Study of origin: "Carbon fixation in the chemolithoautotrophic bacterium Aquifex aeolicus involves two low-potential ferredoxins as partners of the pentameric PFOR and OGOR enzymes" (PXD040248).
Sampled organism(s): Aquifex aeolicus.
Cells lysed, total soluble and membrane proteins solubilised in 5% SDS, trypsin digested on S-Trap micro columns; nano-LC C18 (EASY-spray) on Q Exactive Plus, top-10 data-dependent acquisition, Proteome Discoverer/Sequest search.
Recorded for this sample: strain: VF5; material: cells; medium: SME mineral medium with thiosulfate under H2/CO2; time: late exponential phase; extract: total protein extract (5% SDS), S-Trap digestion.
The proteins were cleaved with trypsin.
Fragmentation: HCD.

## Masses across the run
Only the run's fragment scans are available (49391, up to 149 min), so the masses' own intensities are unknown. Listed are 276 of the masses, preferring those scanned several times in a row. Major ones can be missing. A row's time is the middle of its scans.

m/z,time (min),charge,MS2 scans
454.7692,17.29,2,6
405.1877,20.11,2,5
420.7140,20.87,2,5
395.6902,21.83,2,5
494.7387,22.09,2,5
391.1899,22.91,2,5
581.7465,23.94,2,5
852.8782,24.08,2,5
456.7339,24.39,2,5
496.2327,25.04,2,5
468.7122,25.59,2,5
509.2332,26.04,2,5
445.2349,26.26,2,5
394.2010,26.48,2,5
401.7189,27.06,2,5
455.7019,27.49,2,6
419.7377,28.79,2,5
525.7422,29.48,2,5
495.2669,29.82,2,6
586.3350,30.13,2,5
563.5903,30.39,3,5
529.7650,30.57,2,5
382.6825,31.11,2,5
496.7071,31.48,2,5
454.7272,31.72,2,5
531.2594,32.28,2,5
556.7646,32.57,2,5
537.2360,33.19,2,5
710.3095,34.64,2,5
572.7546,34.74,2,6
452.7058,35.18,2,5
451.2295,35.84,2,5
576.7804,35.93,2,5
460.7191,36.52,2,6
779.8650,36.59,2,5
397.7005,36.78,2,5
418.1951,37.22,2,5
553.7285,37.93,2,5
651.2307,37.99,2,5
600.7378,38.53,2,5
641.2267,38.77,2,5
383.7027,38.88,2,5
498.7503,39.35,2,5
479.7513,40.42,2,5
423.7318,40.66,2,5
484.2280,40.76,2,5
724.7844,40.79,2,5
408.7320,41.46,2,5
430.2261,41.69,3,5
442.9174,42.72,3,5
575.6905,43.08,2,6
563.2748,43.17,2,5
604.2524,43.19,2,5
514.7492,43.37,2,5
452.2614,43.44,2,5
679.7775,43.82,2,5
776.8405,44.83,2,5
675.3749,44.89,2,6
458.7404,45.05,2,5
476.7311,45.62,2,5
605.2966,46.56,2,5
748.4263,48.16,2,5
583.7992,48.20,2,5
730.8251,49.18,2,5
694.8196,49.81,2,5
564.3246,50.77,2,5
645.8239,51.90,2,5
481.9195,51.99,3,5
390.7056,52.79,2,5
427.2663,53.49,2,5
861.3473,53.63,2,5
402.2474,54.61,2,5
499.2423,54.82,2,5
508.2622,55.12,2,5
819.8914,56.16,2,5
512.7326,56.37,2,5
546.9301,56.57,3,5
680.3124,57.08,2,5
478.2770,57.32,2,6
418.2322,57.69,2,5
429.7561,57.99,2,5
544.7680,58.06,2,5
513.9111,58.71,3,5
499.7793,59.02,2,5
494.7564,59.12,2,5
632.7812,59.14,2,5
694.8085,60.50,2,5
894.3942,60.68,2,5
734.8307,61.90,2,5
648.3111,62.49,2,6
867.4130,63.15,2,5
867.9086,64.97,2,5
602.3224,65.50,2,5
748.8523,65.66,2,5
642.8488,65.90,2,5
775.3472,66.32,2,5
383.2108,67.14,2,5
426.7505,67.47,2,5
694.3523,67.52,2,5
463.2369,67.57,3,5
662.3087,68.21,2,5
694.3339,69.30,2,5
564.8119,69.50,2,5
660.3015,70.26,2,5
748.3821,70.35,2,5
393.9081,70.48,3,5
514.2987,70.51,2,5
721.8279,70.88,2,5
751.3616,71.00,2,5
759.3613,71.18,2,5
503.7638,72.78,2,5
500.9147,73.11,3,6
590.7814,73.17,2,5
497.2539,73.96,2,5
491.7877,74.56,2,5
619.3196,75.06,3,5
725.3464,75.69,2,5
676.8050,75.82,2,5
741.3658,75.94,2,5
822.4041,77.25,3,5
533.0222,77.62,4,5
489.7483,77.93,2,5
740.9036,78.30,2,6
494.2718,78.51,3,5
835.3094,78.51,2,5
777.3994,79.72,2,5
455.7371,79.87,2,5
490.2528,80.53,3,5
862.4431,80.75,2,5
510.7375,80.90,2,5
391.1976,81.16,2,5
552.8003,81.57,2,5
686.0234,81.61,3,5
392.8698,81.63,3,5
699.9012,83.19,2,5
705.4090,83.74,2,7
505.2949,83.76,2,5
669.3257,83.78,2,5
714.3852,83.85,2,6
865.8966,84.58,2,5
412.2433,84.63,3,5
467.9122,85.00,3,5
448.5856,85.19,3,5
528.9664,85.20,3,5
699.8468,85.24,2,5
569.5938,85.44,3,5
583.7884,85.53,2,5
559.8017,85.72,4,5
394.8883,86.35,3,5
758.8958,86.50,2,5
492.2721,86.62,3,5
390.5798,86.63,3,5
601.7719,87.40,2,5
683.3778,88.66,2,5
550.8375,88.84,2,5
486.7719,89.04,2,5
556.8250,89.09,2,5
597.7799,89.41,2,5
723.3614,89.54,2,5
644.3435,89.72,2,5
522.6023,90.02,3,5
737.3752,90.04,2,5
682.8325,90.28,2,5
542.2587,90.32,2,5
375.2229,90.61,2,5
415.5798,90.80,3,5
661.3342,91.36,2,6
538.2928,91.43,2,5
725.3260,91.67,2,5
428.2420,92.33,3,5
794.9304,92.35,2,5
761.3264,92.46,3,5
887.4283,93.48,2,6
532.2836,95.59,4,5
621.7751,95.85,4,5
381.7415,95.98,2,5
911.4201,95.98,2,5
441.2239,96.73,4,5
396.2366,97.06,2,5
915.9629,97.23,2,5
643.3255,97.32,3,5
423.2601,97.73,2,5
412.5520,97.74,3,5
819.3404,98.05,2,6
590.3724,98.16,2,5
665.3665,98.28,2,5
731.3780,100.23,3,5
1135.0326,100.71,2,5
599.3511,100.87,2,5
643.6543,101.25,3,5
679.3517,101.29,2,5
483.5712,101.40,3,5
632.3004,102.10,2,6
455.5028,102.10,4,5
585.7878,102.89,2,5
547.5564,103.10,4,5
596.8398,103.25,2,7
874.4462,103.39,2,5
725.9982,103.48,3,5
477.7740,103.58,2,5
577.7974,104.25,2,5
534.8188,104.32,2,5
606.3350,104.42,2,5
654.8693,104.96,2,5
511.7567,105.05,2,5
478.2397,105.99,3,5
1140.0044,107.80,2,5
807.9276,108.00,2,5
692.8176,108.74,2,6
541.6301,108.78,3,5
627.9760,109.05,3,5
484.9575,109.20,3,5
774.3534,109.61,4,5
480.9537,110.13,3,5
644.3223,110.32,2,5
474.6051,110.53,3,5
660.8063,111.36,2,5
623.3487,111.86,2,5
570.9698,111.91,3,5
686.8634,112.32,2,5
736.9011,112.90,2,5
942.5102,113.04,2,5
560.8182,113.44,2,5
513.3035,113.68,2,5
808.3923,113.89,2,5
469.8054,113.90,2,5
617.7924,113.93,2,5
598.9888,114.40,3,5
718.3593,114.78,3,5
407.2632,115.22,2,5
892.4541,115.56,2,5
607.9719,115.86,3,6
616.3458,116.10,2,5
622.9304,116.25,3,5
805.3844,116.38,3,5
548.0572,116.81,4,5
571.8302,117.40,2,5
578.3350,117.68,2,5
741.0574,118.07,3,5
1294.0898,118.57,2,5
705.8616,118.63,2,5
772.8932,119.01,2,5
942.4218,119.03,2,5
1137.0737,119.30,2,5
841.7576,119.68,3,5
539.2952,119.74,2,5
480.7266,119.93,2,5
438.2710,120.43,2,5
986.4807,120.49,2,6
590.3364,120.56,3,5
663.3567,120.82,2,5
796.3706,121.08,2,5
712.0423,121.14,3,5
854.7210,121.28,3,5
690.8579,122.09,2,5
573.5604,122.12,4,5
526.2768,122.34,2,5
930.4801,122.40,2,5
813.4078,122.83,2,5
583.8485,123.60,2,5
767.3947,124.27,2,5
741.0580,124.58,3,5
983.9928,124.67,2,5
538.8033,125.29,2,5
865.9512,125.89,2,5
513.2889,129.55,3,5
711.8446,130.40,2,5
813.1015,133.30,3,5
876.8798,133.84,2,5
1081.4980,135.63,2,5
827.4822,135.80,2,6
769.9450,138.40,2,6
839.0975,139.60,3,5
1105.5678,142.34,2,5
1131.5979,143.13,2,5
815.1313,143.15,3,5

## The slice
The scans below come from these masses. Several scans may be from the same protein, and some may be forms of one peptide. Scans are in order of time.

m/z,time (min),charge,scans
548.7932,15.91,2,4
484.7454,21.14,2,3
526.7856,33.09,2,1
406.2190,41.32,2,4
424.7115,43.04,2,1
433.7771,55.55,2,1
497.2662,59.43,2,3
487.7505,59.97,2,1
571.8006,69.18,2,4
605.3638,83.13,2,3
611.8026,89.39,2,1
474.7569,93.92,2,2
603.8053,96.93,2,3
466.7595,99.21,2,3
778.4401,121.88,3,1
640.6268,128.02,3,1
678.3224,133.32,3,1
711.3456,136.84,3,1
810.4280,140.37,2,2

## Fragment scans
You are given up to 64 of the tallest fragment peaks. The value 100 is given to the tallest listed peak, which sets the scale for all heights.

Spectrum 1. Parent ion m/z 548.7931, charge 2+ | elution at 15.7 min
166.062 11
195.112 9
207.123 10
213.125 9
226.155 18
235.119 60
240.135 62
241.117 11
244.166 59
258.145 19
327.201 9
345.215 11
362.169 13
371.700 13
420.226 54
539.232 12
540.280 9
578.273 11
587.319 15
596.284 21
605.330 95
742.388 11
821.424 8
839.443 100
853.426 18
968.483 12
Best hit: KEPHPYTPK, confident
Protein: Polyribonucleotide nucleotidyltransferase (pnp, O66593)
Ion assignments: 244.17 y_2, 345.22 y_3, 605.33 y_5, 742.39 y_6, 371.70 y_6²⁺, 839.44 y_7, 420.23 y_7²⁺, 968.48 y_8, 258.15 b_2, 853.43 b_7, 226.16 y_2-H2O, 587.32 y_5-H2O, 821.42 y_7-H2O, 240.14 b_2-H2O, 241.12 b_2-NH3, 327.20 a_3, 540.28 precursor-NH3²⁺, 207.12 int. PH-CO, 235.12 int. PH, 596.28 int. PHPYT

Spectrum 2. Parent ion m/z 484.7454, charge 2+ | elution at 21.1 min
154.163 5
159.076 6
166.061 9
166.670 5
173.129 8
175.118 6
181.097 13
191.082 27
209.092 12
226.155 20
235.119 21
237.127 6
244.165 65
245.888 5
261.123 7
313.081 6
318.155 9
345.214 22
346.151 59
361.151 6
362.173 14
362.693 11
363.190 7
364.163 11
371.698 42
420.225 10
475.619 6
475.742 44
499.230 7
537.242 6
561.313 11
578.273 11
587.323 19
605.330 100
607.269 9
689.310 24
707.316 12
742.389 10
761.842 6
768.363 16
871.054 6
Against scan 1, the neutral mass is about 128.10 Da lighter. The peaks in common include that scan's y_2, y_3, y_5, y_6, y_6²⁺ and y_7²⁺.
Best hit: EPHPYTPK, confident
Protein: Polyribonucleotide nucleotidyltransferase (pnp, O66593)
Ion assignments: 244.17 y_2, 345.21 y_3, 605.33 y_5, 742.39 y_6, 371.70 y_6²⁺, 420.23 y_7²⁺, 364.16 b_3, 226.16 y_2-H2O, 587.32 y_5-H2O, 362.69 y_6-H2O²⁺, 209.09 b_2-H2O, 346.15 b_3-H2O, 707.32 b_6-H2O, 475.74 precursor-H2O²⁺, 235.12 int. PH, 261.12 int. PY, 362.17 int. PYT, 499.23 int. HPYT

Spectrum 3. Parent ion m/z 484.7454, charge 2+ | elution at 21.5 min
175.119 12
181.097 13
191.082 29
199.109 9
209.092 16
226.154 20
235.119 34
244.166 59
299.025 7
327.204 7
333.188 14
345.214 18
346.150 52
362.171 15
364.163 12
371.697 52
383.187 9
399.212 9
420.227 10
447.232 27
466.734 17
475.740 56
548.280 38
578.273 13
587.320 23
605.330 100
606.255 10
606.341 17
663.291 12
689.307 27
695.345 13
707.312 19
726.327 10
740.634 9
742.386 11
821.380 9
Same precursor as scan 2 and at about the same time. Shared peaks include scan 2's b_3, y_2, y_3, y_5, y_6, y_6²⁺ and y_7²⁺.
Best hit: EPHPYTPK, confident
Protein: Polyribonucleotide nucleotidyltransferase (pnp, O66593)
Ion assignments: 244.17 y_2, 345.21 y_3, 605.33 y_5, 742.39 y_6, 371.70 y_6²⁺, 420.23 y_7²⁺, 364.16 b_3, 226.15 y_2-H2O, 327.20 y_3-H2O, 587.32 y_5-H2O, 209.09 b_2-H2O, 346.15 b_3-H2O, 707.31 b_6-H2O, 199.11 a_2, 475.74 precursor-H2O²⁺, 235.12 int. PH, 362.17 int. PYT
Probable co-eluting peptide: EGSFTNSAR (2+, m/z 484.73): 175.12 y_1, 333.19 y_3, 447.23 y_4, 548.28 y_5, 695.35 y_6

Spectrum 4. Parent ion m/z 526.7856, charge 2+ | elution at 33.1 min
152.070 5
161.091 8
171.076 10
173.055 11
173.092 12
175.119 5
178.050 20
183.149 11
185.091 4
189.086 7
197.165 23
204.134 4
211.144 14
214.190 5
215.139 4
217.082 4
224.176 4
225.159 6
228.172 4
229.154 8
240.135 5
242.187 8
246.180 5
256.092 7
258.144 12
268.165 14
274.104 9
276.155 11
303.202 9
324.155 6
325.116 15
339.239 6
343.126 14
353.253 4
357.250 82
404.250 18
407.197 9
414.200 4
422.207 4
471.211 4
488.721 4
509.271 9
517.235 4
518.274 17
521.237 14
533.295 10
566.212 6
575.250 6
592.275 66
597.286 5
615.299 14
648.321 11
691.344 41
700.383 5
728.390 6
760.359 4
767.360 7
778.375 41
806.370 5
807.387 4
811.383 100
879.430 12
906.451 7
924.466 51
Best hit: KIYDETGVK, confident
Protein: Polyribonucleotide nucleotidyltransferase (pnp, O66593)
Ion assignments: 246.18 y_2, 303.20 y_3, 404.25 y_4, 533.30 y_5, 648.32 y_6, 811.38 y_7, 924.47 y_8, 242.19 b_2, 807.39 b_7, 906.45 b_8, 228.17 y_2-H2O, 229.15 y_2-NH3, 258.14 y_5-H2O²⁺, 224.18 b_2-H2O, 225.16 b_2-NH3, 214.19 a_2, 518.27 precursor-NH3²⁺

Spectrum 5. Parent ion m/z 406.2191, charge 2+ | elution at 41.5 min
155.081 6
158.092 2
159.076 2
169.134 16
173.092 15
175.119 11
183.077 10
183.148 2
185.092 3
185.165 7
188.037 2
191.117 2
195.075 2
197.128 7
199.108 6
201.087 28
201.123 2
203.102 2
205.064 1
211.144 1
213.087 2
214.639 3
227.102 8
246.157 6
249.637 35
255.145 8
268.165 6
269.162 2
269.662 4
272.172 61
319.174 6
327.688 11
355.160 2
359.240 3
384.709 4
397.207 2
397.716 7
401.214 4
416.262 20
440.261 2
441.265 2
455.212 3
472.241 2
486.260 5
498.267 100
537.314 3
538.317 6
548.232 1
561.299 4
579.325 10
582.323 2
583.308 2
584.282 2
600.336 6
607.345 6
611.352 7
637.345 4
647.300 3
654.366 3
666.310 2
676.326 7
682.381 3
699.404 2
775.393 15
Best hit: EAIPEPR, confident
Protein: Polyribonucleotide nucleotidyltransferase (pnp, O66593)
Ion assignments: 175.12 y_1, 272.17 y_2, 401.21 y_3, 498.27 y_4, 249.64 y_4²⁺, 611.35 y_5, 201.09 b_2, 158.09 y_1-NH3, 255.15 y_2-NH3, 183.08 b_2-H2O, 173.09 a_2, 183.15 int. IP-CO, 199.11 int. PE-CO, 211.14 int. IP, 227.10 int. PE

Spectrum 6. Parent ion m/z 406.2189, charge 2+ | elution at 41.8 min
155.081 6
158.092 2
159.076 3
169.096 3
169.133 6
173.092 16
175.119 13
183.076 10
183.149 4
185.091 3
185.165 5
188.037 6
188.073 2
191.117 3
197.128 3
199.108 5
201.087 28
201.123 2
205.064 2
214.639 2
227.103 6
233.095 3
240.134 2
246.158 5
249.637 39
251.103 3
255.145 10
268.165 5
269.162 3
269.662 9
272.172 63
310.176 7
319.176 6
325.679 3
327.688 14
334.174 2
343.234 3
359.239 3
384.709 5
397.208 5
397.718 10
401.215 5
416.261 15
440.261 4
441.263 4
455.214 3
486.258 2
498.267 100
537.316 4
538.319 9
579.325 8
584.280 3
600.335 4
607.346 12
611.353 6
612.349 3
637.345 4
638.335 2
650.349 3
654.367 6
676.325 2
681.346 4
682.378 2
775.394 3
Same precursor as scan 5 and at about the same time. Shared peaks include that scan's b_2, y_1, y_2, y_3, y_4, y_4²⁺ and y_5.
Best hit: EAIPEPR, confident
Protein: Polyribonucleotide nucleotidyltransferase (pnp, O66593)
Ion assignments: 175.12 y_1, 272.17 y_2, 401.22 y_3, 498.27 y_4, 249.64 y_4²⁺, 611.35 y_5, 201.09 b_2, 158.09 y_1-NH3, 255.15 y_2-NH3, 183.08 b_2-H2O, 173.09 a_2, 199.11 int. PE-CO, 227.10 int. PE

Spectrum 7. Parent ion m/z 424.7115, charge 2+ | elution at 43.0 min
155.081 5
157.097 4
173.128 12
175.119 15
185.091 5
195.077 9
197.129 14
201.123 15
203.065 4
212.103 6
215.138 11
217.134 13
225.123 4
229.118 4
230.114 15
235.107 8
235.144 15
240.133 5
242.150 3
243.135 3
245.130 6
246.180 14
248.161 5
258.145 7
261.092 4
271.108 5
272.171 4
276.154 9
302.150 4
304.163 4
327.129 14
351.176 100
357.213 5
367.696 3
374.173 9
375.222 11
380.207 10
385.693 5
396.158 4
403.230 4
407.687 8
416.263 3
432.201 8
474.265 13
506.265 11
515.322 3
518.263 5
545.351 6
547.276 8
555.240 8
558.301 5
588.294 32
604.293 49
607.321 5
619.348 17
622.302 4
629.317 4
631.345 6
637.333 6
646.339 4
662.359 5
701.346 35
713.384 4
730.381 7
Best hit: FPGGDVEK, confident
Protein: Polyribonucleotide nucleotidyltransferase (pnp, O66593)
Ion assignments: 276.15 y_2, 375.22 y_3, 547.28 y_5, 604.29 y_6, 701.35 y_7, 351.18 y_7²⁺, 245.13 b_2, 302.15 b_3, 258.15 y_2-H2O, 357.21 y_3-H2O, 217.13 a_2, 212.10 int. PGG, 327.13 int. PGGD, 555.24 int. PGGDVE

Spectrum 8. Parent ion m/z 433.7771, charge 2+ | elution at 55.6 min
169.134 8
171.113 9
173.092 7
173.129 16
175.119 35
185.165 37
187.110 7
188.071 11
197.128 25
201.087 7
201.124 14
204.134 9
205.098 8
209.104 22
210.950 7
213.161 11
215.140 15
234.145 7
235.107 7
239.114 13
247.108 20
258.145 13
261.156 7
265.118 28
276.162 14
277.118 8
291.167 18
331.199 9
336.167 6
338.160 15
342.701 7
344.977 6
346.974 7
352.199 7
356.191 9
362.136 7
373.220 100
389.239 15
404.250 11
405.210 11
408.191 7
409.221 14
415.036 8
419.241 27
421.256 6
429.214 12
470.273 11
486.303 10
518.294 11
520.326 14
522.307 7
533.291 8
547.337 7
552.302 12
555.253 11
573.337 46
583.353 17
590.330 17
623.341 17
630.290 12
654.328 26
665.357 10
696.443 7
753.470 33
Best hit: IGLLHVSK, probable
Protein: Polyribonucleotide nucleotidyltransferase (pnp, O66593)
Ion assignments: 234.15 y_2, 470.27 y_4, 583.35 y_5, 696.44 y_6, 753.47 y_7, 171.11 b_2

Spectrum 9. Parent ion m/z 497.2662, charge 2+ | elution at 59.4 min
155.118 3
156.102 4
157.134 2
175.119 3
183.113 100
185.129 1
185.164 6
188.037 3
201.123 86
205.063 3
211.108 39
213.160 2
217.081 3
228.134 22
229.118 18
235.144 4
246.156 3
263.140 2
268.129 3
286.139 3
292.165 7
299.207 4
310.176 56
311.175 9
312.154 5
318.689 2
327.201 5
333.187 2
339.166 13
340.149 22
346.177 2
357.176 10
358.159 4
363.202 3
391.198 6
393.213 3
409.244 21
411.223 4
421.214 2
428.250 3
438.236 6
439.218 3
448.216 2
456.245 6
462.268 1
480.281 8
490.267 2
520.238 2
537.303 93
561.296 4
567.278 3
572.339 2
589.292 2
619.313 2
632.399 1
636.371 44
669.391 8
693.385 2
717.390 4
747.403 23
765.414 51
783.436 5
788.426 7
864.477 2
Best hit: EVEVGAVYK, confident
Protein: Polyribonucleotide nucleotidyltransferase (pnp, O66593)
Ion assignments: 310.18 y_2, 409.24 y_3, 480.28 y_4, 537.30 y_5, 636.37 y_6, 318.69 y_6²⁺, 765.41 y_7, 864.48 y_8, 229.12 b_2, 358.16 b_3, 292.17 y_2-H2O, 462.27 y_4-H2O, 747.40 y_7-H2O, 211.11 b_2-H2O, 340.15 b_3-H2O, 439.22 b_4-H2O, 567.28 b_6-H2O, 201.12 a_2, 228.13 int. VGA, 235.14 int. VY-CO, 263.14 int. VY, 268.13 int. EVG-H2O, 286.14 int. EVG, 327.20 int. VGAV, 357.18 int. EVGA, 391.20 int. GAVY

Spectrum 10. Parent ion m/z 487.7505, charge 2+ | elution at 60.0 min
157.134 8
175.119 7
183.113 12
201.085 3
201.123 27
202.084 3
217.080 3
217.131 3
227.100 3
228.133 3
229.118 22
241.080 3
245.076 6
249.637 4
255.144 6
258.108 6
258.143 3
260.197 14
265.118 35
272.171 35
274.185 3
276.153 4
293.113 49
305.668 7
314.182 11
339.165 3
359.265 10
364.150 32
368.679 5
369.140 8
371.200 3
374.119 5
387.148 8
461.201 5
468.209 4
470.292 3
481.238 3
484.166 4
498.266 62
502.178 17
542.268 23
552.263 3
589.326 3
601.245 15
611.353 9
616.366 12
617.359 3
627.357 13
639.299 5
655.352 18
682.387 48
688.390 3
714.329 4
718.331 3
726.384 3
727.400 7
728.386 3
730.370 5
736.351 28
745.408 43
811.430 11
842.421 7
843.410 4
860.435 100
Compared with scan 5, the neutral mass is about 163.06 Da heavier. The peaks in common include scan 5's y_1, y_2, y_4, y_4²⁺ and y_5. Shifted by that mass: that scan's b_2 to 364.15 (b_3 here).
Best hit: YEAIPEPR, confident
Protein: Polyribonucleotide nucleotidyltransferase (pnp, O66593)
Ion assignments: 175.12 y_1, 272.17 y_2, 498.27 y_4, 249.64 y_4²⁺, 611.35 y_5, 682.39 y_6, 811.43 y_7, 293.11 b_2, 364.15 b_3, 255.14 y_2-NH3, 481.24 y_4-NH3, 265.12 a_2

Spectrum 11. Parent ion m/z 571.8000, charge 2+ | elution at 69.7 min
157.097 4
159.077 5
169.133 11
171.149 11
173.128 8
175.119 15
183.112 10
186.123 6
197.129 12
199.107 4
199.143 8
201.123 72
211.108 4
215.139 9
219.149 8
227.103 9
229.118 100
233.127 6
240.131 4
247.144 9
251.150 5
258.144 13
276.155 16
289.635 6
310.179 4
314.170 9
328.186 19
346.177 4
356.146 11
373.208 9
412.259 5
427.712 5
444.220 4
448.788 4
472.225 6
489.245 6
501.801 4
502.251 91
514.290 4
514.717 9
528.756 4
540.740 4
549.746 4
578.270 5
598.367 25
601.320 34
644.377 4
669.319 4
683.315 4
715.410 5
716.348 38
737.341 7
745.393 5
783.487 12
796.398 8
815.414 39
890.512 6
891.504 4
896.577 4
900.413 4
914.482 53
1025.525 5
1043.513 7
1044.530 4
Best hit: VEVVDVPEEK, confident
Protein: Polyribonucleotide nucleotidyltransferase (pnp, O66593)
Ion assignments: 276.16 y_2, 502.25 y_4, 601.32 y_5, 716.35 y_6, 815.41 y_7, 914.48 y_8, 229.12 b_2, 328.19 b_3, 258.14 y_2-H2O, 211.11 b_2-H2O, 310.18 b_3-H2O, 201.12 a_2, 169.13 int. VP-CO, 171.15 int. VV-CO, 197.13 int. VP, 199.11 int. PE-CO, 199.14 int. VV, 227.10 int. PE, 314.17 int. VVD, 356.15 int. PEE

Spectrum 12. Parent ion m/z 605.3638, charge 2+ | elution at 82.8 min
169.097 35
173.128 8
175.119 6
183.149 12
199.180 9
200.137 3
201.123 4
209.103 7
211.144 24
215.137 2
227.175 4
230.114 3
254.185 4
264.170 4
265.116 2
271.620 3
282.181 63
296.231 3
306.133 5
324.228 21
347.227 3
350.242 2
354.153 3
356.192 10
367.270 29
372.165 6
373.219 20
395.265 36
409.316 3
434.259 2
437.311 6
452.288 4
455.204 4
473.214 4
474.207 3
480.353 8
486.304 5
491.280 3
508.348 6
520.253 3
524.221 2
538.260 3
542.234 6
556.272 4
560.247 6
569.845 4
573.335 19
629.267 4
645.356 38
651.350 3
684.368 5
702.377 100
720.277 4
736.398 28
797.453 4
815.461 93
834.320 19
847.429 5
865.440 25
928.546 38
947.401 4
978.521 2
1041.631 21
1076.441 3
Best hit: APLIIGPGGSTVK, confident
Protein: Polyribonucleotide nucleotidyltransferase (pnp, O66593)
Ion assignments: 347.23 y_3, 434.26 y_4, 491.28 y_5, 645.36 y_7, 702.38 y_8, 815.46 y_9, 928.55 y_10, 1041.63 y_11, 569.85 y_12²⁺, 169.10 b_2, 282.18 b_3, 395.27 b_4, 508.35 b_5, 684.37 y_8-H2O, 797.45 y_9-H2O, 264.17 b_3-H2O, 254.19 a_3, 367.27 a_4, 480.35 a_5, 173.13 int. TV-CO, 183.15 int. PL-CO, 199.18 int. LI-CO, 201.12 int. TV, 211.14 int. PL, 227.18 int. LI, 324.23 int. PLI, 437.31 int. PLII

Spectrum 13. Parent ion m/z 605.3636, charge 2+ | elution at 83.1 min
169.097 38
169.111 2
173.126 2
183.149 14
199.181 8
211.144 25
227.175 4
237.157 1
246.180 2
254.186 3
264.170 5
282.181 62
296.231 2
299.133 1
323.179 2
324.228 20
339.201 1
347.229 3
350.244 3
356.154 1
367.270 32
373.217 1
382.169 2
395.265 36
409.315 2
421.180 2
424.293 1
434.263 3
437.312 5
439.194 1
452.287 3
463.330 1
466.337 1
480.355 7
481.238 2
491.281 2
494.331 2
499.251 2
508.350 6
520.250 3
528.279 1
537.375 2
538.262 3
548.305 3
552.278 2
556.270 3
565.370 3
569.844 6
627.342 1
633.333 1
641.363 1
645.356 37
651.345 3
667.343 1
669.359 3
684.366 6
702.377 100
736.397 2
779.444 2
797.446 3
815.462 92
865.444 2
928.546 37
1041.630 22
Same precursor as scan 12 and at about the same time. Shared peaks include that scan's y_4, y_5, y_7, y_8, y_9, y_10, y_11 and y_12²⁺.
Best hit: APLIIGPGGSTVK, confident
Protein: Polyribonucleotide nucleotidyltransferase (pnp, O66593)
Ion assignments: 246.18 y_2, 347.23 y_3, 434.26 y_4, 491.28 y_5, 548.31 y_6, 645.36 y_7, 323.18 y_7²⁺, 702.38 y_8, 815.46 y_9, 928.55 y_10, 1041.63 y_11, 569.84 y_12²⁺, 169.10 b_2, 282.18 b_3, 395.27 b_4, 508.35 b_5, 565.37 b_6, 627.34 y_7-H2O, 684.37 y_8-H2O, 797.45 y_9-H2O, 264.17 b_3-H2O, 254.19 a_3, 367.27 a_4, 480.36 a_5, 537.38 a_6, 183.15 int. PL-CO, 199.18 int. LI-CO, 211.14 int. PL, 227.18 int. LI, 299.13 int. PGGS, 324.23 int. PLI, 437.31 int. PLII, 494.33 int. PLIIG, 499.25 int. PGGSTV

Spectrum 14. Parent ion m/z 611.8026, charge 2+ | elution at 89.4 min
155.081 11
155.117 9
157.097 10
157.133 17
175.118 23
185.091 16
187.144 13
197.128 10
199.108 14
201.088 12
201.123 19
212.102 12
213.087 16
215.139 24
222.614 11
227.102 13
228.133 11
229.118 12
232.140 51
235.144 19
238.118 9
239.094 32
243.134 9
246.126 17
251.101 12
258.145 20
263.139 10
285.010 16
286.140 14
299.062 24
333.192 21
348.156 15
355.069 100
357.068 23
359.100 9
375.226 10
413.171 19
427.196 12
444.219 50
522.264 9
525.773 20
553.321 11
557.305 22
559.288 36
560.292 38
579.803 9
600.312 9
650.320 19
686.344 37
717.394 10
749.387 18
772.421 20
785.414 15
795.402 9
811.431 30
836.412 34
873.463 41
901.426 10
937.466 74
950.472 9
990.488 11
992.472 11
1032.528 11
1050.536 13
Best hit: DGITSVQM[Oxidation]DIK, confident
Protein: Polyribonucleotide nucleotidyltransferase (pnp, O66593)
Ion assignments: 375.23 y_3, 522.26 y_4, 650.32 y_5, 749.39 y_6, 836.41 y_7, 937.47 y_8, 1050.54 y_9, 525.77 y_9²⁺, 286.14 b_3, 772.42 y_7-CH4SO, 873.46 y_8-CH4SO, 1032.53 y_9-H2O, 258.15 a_3, 579.80 precursor-CH4SO²⁺
Probable co-eluting peptide: GGITQHIGASQVELPDGR (3+, m/z 612.32): 175.12 y_1, 228.13 b_3, 232.14 y_2, 444.22 y_4, 557.31 y_5, 686.34 y_6, 785.41 y_7

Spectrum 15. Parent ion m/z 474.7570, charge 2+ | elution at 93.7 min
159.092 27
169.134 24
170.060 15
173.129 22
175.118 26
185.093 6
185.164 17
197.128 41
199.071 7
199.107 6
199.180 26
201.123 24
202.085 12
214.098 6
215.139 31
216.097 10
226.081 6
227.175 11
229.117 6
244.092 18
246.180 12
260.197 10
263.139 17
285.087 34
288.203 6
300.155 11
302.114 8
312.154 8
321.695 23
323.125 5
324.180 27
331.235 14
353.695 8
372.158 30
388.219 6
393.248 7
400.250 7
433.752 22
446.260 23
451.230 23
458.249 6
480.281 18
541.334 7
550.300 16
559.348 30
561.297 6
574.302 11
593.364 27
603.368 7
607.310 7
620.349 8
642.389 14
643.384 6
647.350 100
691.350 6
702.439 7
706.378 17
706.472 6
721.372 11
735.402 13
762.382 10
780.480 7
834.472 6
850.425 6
Best hit: EIM[Oxidation]LDALK, confident
Protein: Polyribonucleotide nucleotidyltransferase (pnp, O66593)
Ion assignments: 260.20 y_2, 331.24 y_3, 446.26 y_4, 559.35 y_5, 706.38 y_6, 353.70 y_6²⁺, 541.33 y_5-H2O, 321.70 y_6-CH4SO²⁺, 372.16 b_3-H2O, 215.14 a_2

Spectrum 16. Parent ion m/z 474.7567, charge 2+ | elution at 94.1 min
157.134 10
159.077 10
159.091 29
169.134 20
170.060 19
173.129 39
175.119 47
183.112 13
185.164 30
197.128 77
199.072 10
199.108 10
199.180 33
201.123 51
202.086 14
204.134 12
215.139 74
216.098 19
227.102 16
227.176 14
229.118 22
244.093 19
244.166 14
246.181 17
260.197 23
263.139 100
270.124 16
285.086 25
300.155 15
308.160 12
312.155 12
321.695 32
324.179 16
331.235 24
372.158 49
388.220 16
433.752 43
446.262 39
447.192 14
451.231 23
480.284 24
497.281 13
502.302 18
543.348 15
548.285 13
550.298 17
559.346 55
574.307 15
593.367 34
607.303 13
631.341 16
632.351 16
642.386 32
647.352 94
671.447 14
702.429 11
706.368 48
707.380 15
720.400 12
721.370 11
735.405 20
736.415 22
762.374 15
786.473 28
Same precursor as scan 15 and at about the same time. The peaks in common include that scan's y_2, y_3, y_4 and y_5.
Best hit: EIM[Oxidation]LDALK, confident
Protein: Polyribonucleotide nucleotidyltransferase (pnp, O66593)
Ion assignments: 260.20 y_2, 331.24 y_3, 446.26 y_4, 559.35 y_5, 642.39 y_6-CH4SO, 372.16 b_3-H2O, 215.14 a_2

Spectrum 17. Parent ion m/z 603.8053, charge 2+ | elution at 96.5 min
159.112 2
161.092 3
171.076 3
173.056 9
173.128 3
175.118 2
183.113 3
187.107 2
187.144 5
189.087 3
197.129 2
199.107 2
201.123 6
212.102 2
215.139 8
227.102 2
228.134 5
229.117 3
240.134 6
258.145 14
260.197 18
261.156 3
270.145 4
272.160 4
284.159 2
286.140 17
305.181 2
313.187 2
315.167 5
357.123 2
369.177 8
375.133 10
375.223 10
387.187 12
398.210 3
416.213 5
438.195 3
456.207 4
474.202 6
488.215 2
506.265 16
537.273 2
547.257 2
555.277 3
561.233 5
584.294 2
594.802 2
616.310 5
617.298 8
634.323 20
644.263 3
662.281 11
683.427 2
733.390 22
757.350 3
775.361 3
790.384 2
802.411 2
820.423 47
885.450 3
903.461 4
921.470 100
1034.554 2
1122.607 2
Against scan 14, this peptide measures about 15.99 Da lighter. Recurring here: that scan's b_3 and y_3. Shifted by that mass: that scan's y_4 to 506.27, y_5 to 634.32, y_6 to 733.39, y_7 to 820.42, y_8 to 921.47.
Best hit: DGITSVQMDIK, confident
Protein: Polyribonucleotide nucleotidyltransferase (pnp, O66593)
Ion assignments: 260.20 y_2, 375.22 y_3, 506.27 y_4, 634.32 y_5, 733.39 y_6, 820.42 y_7, 921.47 y_8, 1034.55 y_9, 173.06 b_2, 286.14 b_3, 387.19 b_4, 616.31 y_5-H2O, 617.30 y_5-NH3, 802.41 y_7-H2O, 903.46 y_8-H2O, 369.18 b_4-H2O, 456.21 b_5-H2O, 555.28 b_6-H2O, 258.15 a_3, 594.80 precursor-H2O²⁺, 159.11 int. SV-CO, 161.09 int. TS-CO, 171.08 int. TS-H2O, 187.11 int. SV, 187.14 int. IT-CO, 189.09 int. TS, 197.13 int. IT-H2O, 201.12 int. DI-CO, 215.14 int. IT, 228.13 int. VQ, 229.12 int. DI, 272.16 int. GIT, 315.17 int. SVQ, 375.13 int. QMD, 416.21 int. TSVQ, 474.20 int. VQMD, 488.22 int. QMDI

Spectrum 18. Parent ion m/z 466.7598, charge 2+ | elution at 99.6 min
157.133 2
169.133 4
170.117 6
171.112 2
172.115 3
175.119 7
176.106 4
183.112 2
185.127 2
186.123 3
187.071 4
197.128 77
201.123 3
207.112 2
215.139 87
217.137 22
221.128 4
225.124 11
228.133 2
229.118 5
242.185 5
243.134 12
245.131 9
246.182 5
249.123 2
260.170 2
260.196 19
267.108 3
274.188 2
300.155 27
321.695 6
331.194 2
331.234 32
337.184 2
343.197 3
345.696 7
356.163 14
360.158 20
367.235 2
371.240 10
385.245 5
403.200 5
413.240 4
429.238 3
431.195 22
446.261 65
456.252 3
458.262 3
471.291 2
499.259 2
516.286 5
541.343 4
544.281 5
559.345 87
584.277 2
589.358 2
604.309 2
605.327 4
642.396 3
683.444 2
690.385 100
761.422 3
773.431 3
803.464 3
Against scan 16, this peptide measures about 15.99 Da lighter. Recurring here: that scan's y_2, y_3, y_4 and y_5.
Best hit: EIMLDALK, confident
Protein: Polyribonucleotide nucleotidyltransferase (pnp, O66593)
Ion assignments: 260.20 y_2, 331.23 y_3, 446.26 y_4, 559.35 y_5, 690.39 y_6, 345.70 y_6²⁺, 803.46 y_7, 243.13 b_2, 242.19 y_2-H2O, 429.24 y_4-NH3, 337.18 y_6-NH3²⁺, 225.12 b_2-H2O, 356.16 b_3-H2O, 584.28 b_5-H2O, 215.14 a_2, 157.13 int. AL-CO, 185.13 int. AL, 187.07 int. DA, 201.12 int. LD-CO, 217.14 int. IM-CO, 229.12 int. LD, 245.13 int. IM, 300.16 int. LDA, 360.16 int. MLD, 413.24 int. LDAL, 431.20 int. MLDA
Probable co-eluting peptide: ELIEHMTGLPVR (3+, m/z 465.59): 175.12 y_1, 274.19 y_2, 371.24 y_3, 541.34 y_5, 642.40 y_6, 773.43 y_7

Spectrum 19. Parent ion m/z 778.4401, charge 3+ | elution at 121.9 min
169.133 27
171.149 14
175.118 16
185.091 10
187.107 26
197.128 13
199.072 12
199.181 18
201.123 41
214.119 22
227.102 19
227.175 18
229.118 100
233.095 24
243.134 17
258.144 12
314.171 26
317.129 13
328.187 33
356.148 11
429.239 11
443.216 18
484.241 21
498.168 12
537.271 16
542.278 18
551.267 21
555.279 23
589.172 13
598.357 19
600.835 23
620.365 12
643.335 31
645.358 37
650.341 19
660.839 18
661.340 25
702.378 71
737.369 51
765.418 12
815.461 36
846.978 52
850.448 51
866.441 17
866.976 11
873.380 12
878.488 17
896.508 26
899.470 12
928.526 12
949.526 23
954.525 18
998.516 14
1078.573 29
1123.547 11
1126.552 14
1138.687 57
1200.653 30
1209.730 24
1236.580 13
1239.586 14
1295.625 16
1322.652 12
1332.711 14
Compared with scan 12, this peptide measures about 1123.59 Da heavier. Shared peaks include that scan's y_7, y_8 and y_9.
Best hit: VEVVDVPEEKAPLIIGPGGSTVK, probable
Protein: Polyribonucleotide nucleotidyltransferase (pnp, O66593)
Ion assignments: 645.36 y_7, 702.38 y_8, 815.46 y_9, 1138.69 y_12, 1209.73 y_13, 846.98 y_17²⁺, 896.51 y_18²⁺, 229.12 b_2, 328.19 b_3, 542.28 b_5, 314.17 y_7-H2O²⁺, 201.12 a_2, 356.15 int. PEE, 443.22 int. EVVD, 484.24 int. PEEK, 555.28 int. PEEKA

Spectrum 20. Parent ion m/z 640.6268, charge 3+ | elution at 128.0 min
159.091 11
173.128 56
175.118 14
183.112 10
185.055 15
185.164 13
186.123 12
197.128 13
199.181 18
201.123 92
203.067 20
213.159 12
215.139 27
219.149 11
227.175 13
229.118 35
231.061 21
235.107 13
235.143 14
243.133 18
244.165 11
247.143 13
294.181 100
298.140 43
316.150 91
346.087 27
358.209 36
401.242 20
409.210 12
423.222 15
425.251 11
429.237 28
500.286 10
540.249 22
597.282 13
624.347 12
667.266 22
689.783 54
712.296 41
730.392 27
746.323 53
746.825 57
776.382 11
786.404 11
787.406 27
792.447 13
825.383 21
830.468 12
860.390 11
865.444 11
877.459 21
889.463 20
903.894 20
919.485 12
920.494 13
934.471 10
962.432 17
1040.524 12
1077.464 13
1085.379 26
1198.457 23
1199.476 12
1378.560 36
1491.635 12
Best hit: LSDILGDEDHLGDMDFK, confident
Protein: Polyribonucleotide nucleotidyltransferase (pnp, O66593)
Ion assignments: 294.18 y_2, 409.21 y_3, 540.25 y_4, 712.30 y_6, 825.38 y_7, 962.43 y_8, 1077.46 y_9, 1378.56 y_12, 689.78 y_12²⁺, 1491.64 y_13, 746.32 y_13²⁺, 860.39 y_15²⁺, 903.89 y_16²⁺, 201.12 b_2, 316.15 b_3, 429.24 b_4, 183.11 b_2-H2O, 298.14 b_3-H2O, 173.13 a_2, 401.24 a_4, 185.06 int. SD-H2O, 199.18 int. IL-CO, 203.07 int. SD, 227.18 int. IL, 229.12 int. DI, 746.83 y_13²⁺+i

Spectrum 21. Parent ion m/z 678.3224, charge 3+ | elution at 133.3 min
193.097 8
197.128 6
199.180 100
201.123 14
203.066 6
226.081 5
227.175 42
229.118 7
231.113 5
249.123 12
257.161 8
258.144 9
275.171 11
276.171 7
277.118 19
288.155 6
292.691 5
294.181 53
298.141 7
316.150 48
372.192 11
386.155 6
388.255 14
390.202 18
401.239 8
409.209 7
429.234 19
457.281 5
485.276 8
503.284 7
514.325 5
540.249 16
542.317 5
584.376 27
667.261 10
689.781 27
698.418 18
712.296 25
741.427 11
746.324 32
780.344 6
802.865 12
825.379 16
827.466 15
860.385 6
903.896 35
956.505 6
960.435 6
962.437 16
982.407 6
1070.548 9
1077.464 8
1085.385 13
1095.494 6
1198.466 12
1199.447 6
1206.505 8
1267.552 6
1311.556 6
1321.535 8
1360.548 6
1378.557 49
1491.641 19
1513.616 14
Against scan 20, this peptide measures about 113.09 Da heavier. The peaks in common include that scan's y_8, y_9, y_12, y_12²⁺, y_13, y_13²⁺, y_15²⁺ and y_16²⁺. Moved by the same mass: that scan's b_3 to 429.23 (b_4 here), b_4 to 542.32 (b_5 here).
Best hit: ILSDILGDEDHLGDMDFK, confident
Protein: Polyribonucleotide nucleotidyltransferase (pnp, O66593)
Ion assignments: 294.18 y_2, 409.21 y_3, 540.25 y_4, 712.30 y_6, 825.38 y_7, 962.44 y_8, 1077.46 y_9, 1206.51 y_10, 1321.54 y_11, 1378.56 y_12, 689.78 y_12²⁺, 1491.64 y_13, 746.32 y_13²⁺, 802.87 y_14²⁺, 860.39 y_15²⁺, 903.90 y_16²⁺, 960.44 y_17²⁺, 227.18 b_2, 429.23 b_4, 542.32 b_5, 276.17 y_2-H2O, 1360.55 y_12-H2O, 199.18 a_2, 401.24 a_4, 514.33 a_5, 201.12 int. LS, 203.07 int. SD, 229.12 int. DI, 298.14 int. LSD-H2O, 316.15 int. LSD

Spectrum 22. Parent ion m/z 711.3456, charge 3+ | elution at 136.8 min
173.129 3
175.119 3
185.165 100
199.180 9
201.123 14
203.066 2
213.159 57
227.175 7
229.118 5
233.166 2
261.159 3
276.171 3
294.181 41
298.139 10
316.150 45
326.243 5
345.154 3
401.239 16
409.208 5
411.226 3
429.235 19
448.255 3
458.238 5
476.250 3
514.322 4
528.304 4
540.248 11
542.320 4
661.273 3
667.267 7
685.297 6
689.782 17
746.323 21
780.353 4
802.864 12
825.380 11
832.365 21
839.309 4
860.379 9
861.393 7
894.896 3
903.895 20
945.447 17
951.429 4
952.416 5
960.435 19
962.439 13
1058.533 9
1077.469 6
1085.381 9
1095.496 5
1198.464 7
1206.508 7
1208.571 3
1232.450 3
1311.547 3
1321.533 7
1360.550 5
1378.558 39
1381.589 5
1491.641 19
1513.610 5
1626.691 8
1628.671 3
Against scan 21, the neutral mass is about 99.07 Da heavier. Recurring here: that scan's y_12, y_12²⁺, y_13, y_13²⁺, y_14²⁺, y_15²⁺, y_16²⁺ and y_17²⁺. Moved by the same mass: scan 21's b_2 to 326.24 (b_3 here), b_4 to 528.30 (b_5 here).
Best hit: VILSDILGDEDHLGDMDFK, confident
Protein: Polyribonucleotide nucleotidyltransferase (pnp, O66593)
Ion assignments: 294.18 y_2, 409.21 y_3, 540.25 y_4, 825.38 y_7, 962.44 y_8, 1077.47 y_9, 1206.51 y_10, 1321.53 y_11, 661.27 y_11²⁺, 1378.56 y_12, 689.78 y_12²⁺, 1491.64 y_13, 746.32 y_13²⁺, 802.86 y_14²⁺, 860.38 y_15²⁺, 903.90 y_16²⁺, 960.44 y_17²⁺, 213.16 b_2, 326.24 b_3, 528.30 b_5, 276.17 y_2-H2O, 1360.55 y_12-H2O, 894.90 y_16-H2O²⁺, 951.43 y_17-H2O²⁺, 185.17 a_2, 173.13 int. LS-CO, 199.18 int. IL-CO, 201.12 int. LS, 203.07 int. SD, 227.18 int. IL, 229.12 int. DI, 298.14 int. LSD-H2O, 316.15 int. LSD, 429.24 int. ILSD

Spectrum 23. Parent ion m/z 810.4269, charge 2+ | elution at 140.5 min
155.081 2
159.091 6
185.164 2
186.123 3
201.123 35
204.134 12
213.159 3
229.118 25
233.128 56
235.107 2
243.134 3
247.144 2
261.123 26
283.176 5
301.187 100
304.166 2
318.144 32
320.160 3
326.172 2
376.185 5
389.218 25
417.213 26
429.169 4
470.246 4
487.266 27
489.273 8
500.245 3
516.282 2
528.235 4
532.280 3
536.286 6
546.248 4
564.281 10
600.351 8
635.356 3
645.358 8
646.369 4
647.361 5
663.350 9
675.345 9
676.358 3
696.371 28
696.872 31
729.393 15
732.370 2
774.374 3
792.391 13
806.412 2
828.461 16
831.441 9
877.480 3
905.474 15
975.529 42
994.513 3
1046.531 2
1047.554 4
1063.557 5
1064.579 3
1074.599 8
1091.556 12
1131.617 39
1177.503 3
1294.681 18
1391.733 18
Best hit: VEPYGVFVELWPGK, confident
Protein: Polyribonucleotide nucleotidyltransferase (pnp, O66593)
Ion assignments: 204.13 y_2, 301.19 y_3, 487.27 y_4, 600.35 y_5, 729.39 y_6, 828.46 y_7, 975.53 y_8, 1074.60 y_9, 1131.62 y_10, 1294.68 y_11, 1391.73 y_12, 696.37 y_12²⁺, 229.12 b_2, 326.17 b_3, 792.39 b_7, 186.12 y_2-H2O, 283.18 y_3-H2O, 774.37 b_7-H2O, 201.12 a_2, 155.08 int. PG, 233.13 int. PY-CO, 243.13 int. EL, 247.14 int. VF, 261.12 int. PY, 304.17 int. GVF, 318.14 int. PYG, 320.16 int. YGV, 376.19 int. FVE, 417.21 int. PYGV, 489.27 int. FVEL, 564.28 int. PYGVF, 663.35 int. PYGVFV, 159.09 imm. W, 696.87 y_12²⁺+i

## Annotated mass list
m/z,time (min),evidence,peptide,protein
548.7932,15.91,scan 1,KEPHPYTPK,pnp
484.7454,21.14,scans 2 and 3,EPHPYTPK,pnp
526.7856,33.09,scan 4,KIYDETGVK,pnp
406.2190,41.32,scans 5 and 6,EAIPEPR,pnp
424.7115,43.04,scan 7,FPGGDVEK,pnp
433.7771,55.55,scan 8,IGLLHVSK,pnp
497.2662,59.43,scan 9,EVEVGAVYK,pnp
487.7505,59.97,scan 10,YEAIPEPR,pnp
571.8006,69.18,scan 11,VEVVDVPEEK,pnp
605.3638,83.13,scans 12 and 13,APLIIGPGGSTVK,pnp
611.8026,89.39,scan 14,DGITSVQM[Oxidation]DIK,pnp
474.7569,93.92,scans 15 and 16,EIM[Oxidation]LDALK,pnp
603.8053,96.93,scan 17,DGITSVQMDIK,pnp
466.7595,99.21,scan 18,EIMLDALK,pnp
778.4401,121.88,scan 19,VEVVDVPEEKAPLIIGPGGSTVK,pnp
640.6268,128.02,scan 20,LSDILGDEDHLGDMDFK,pnp
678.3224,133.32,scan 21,ILSDILGDEDHLGDMDFK,pnp
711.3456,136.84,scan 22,VILSDILGDEDHLGDMDFK,pnp
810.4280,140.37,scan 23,VEPYGVFVELWPGK,pnp

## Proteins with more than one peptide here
- Scans 1, 2, 3, 4, 5, 6, 7, 8, 9, 10, 11, 12, 13, 14, 15, 16, 17, 18, 19, 20, 21, 22 and 23: 17 peptides of Polyribonucleotide nucleotidyltransferase (pnp, O66593). These scans cover residues 477-495, 501-511, 518-525, 539-587, 601-608, 619-627 and 633-654 of its 775 residues.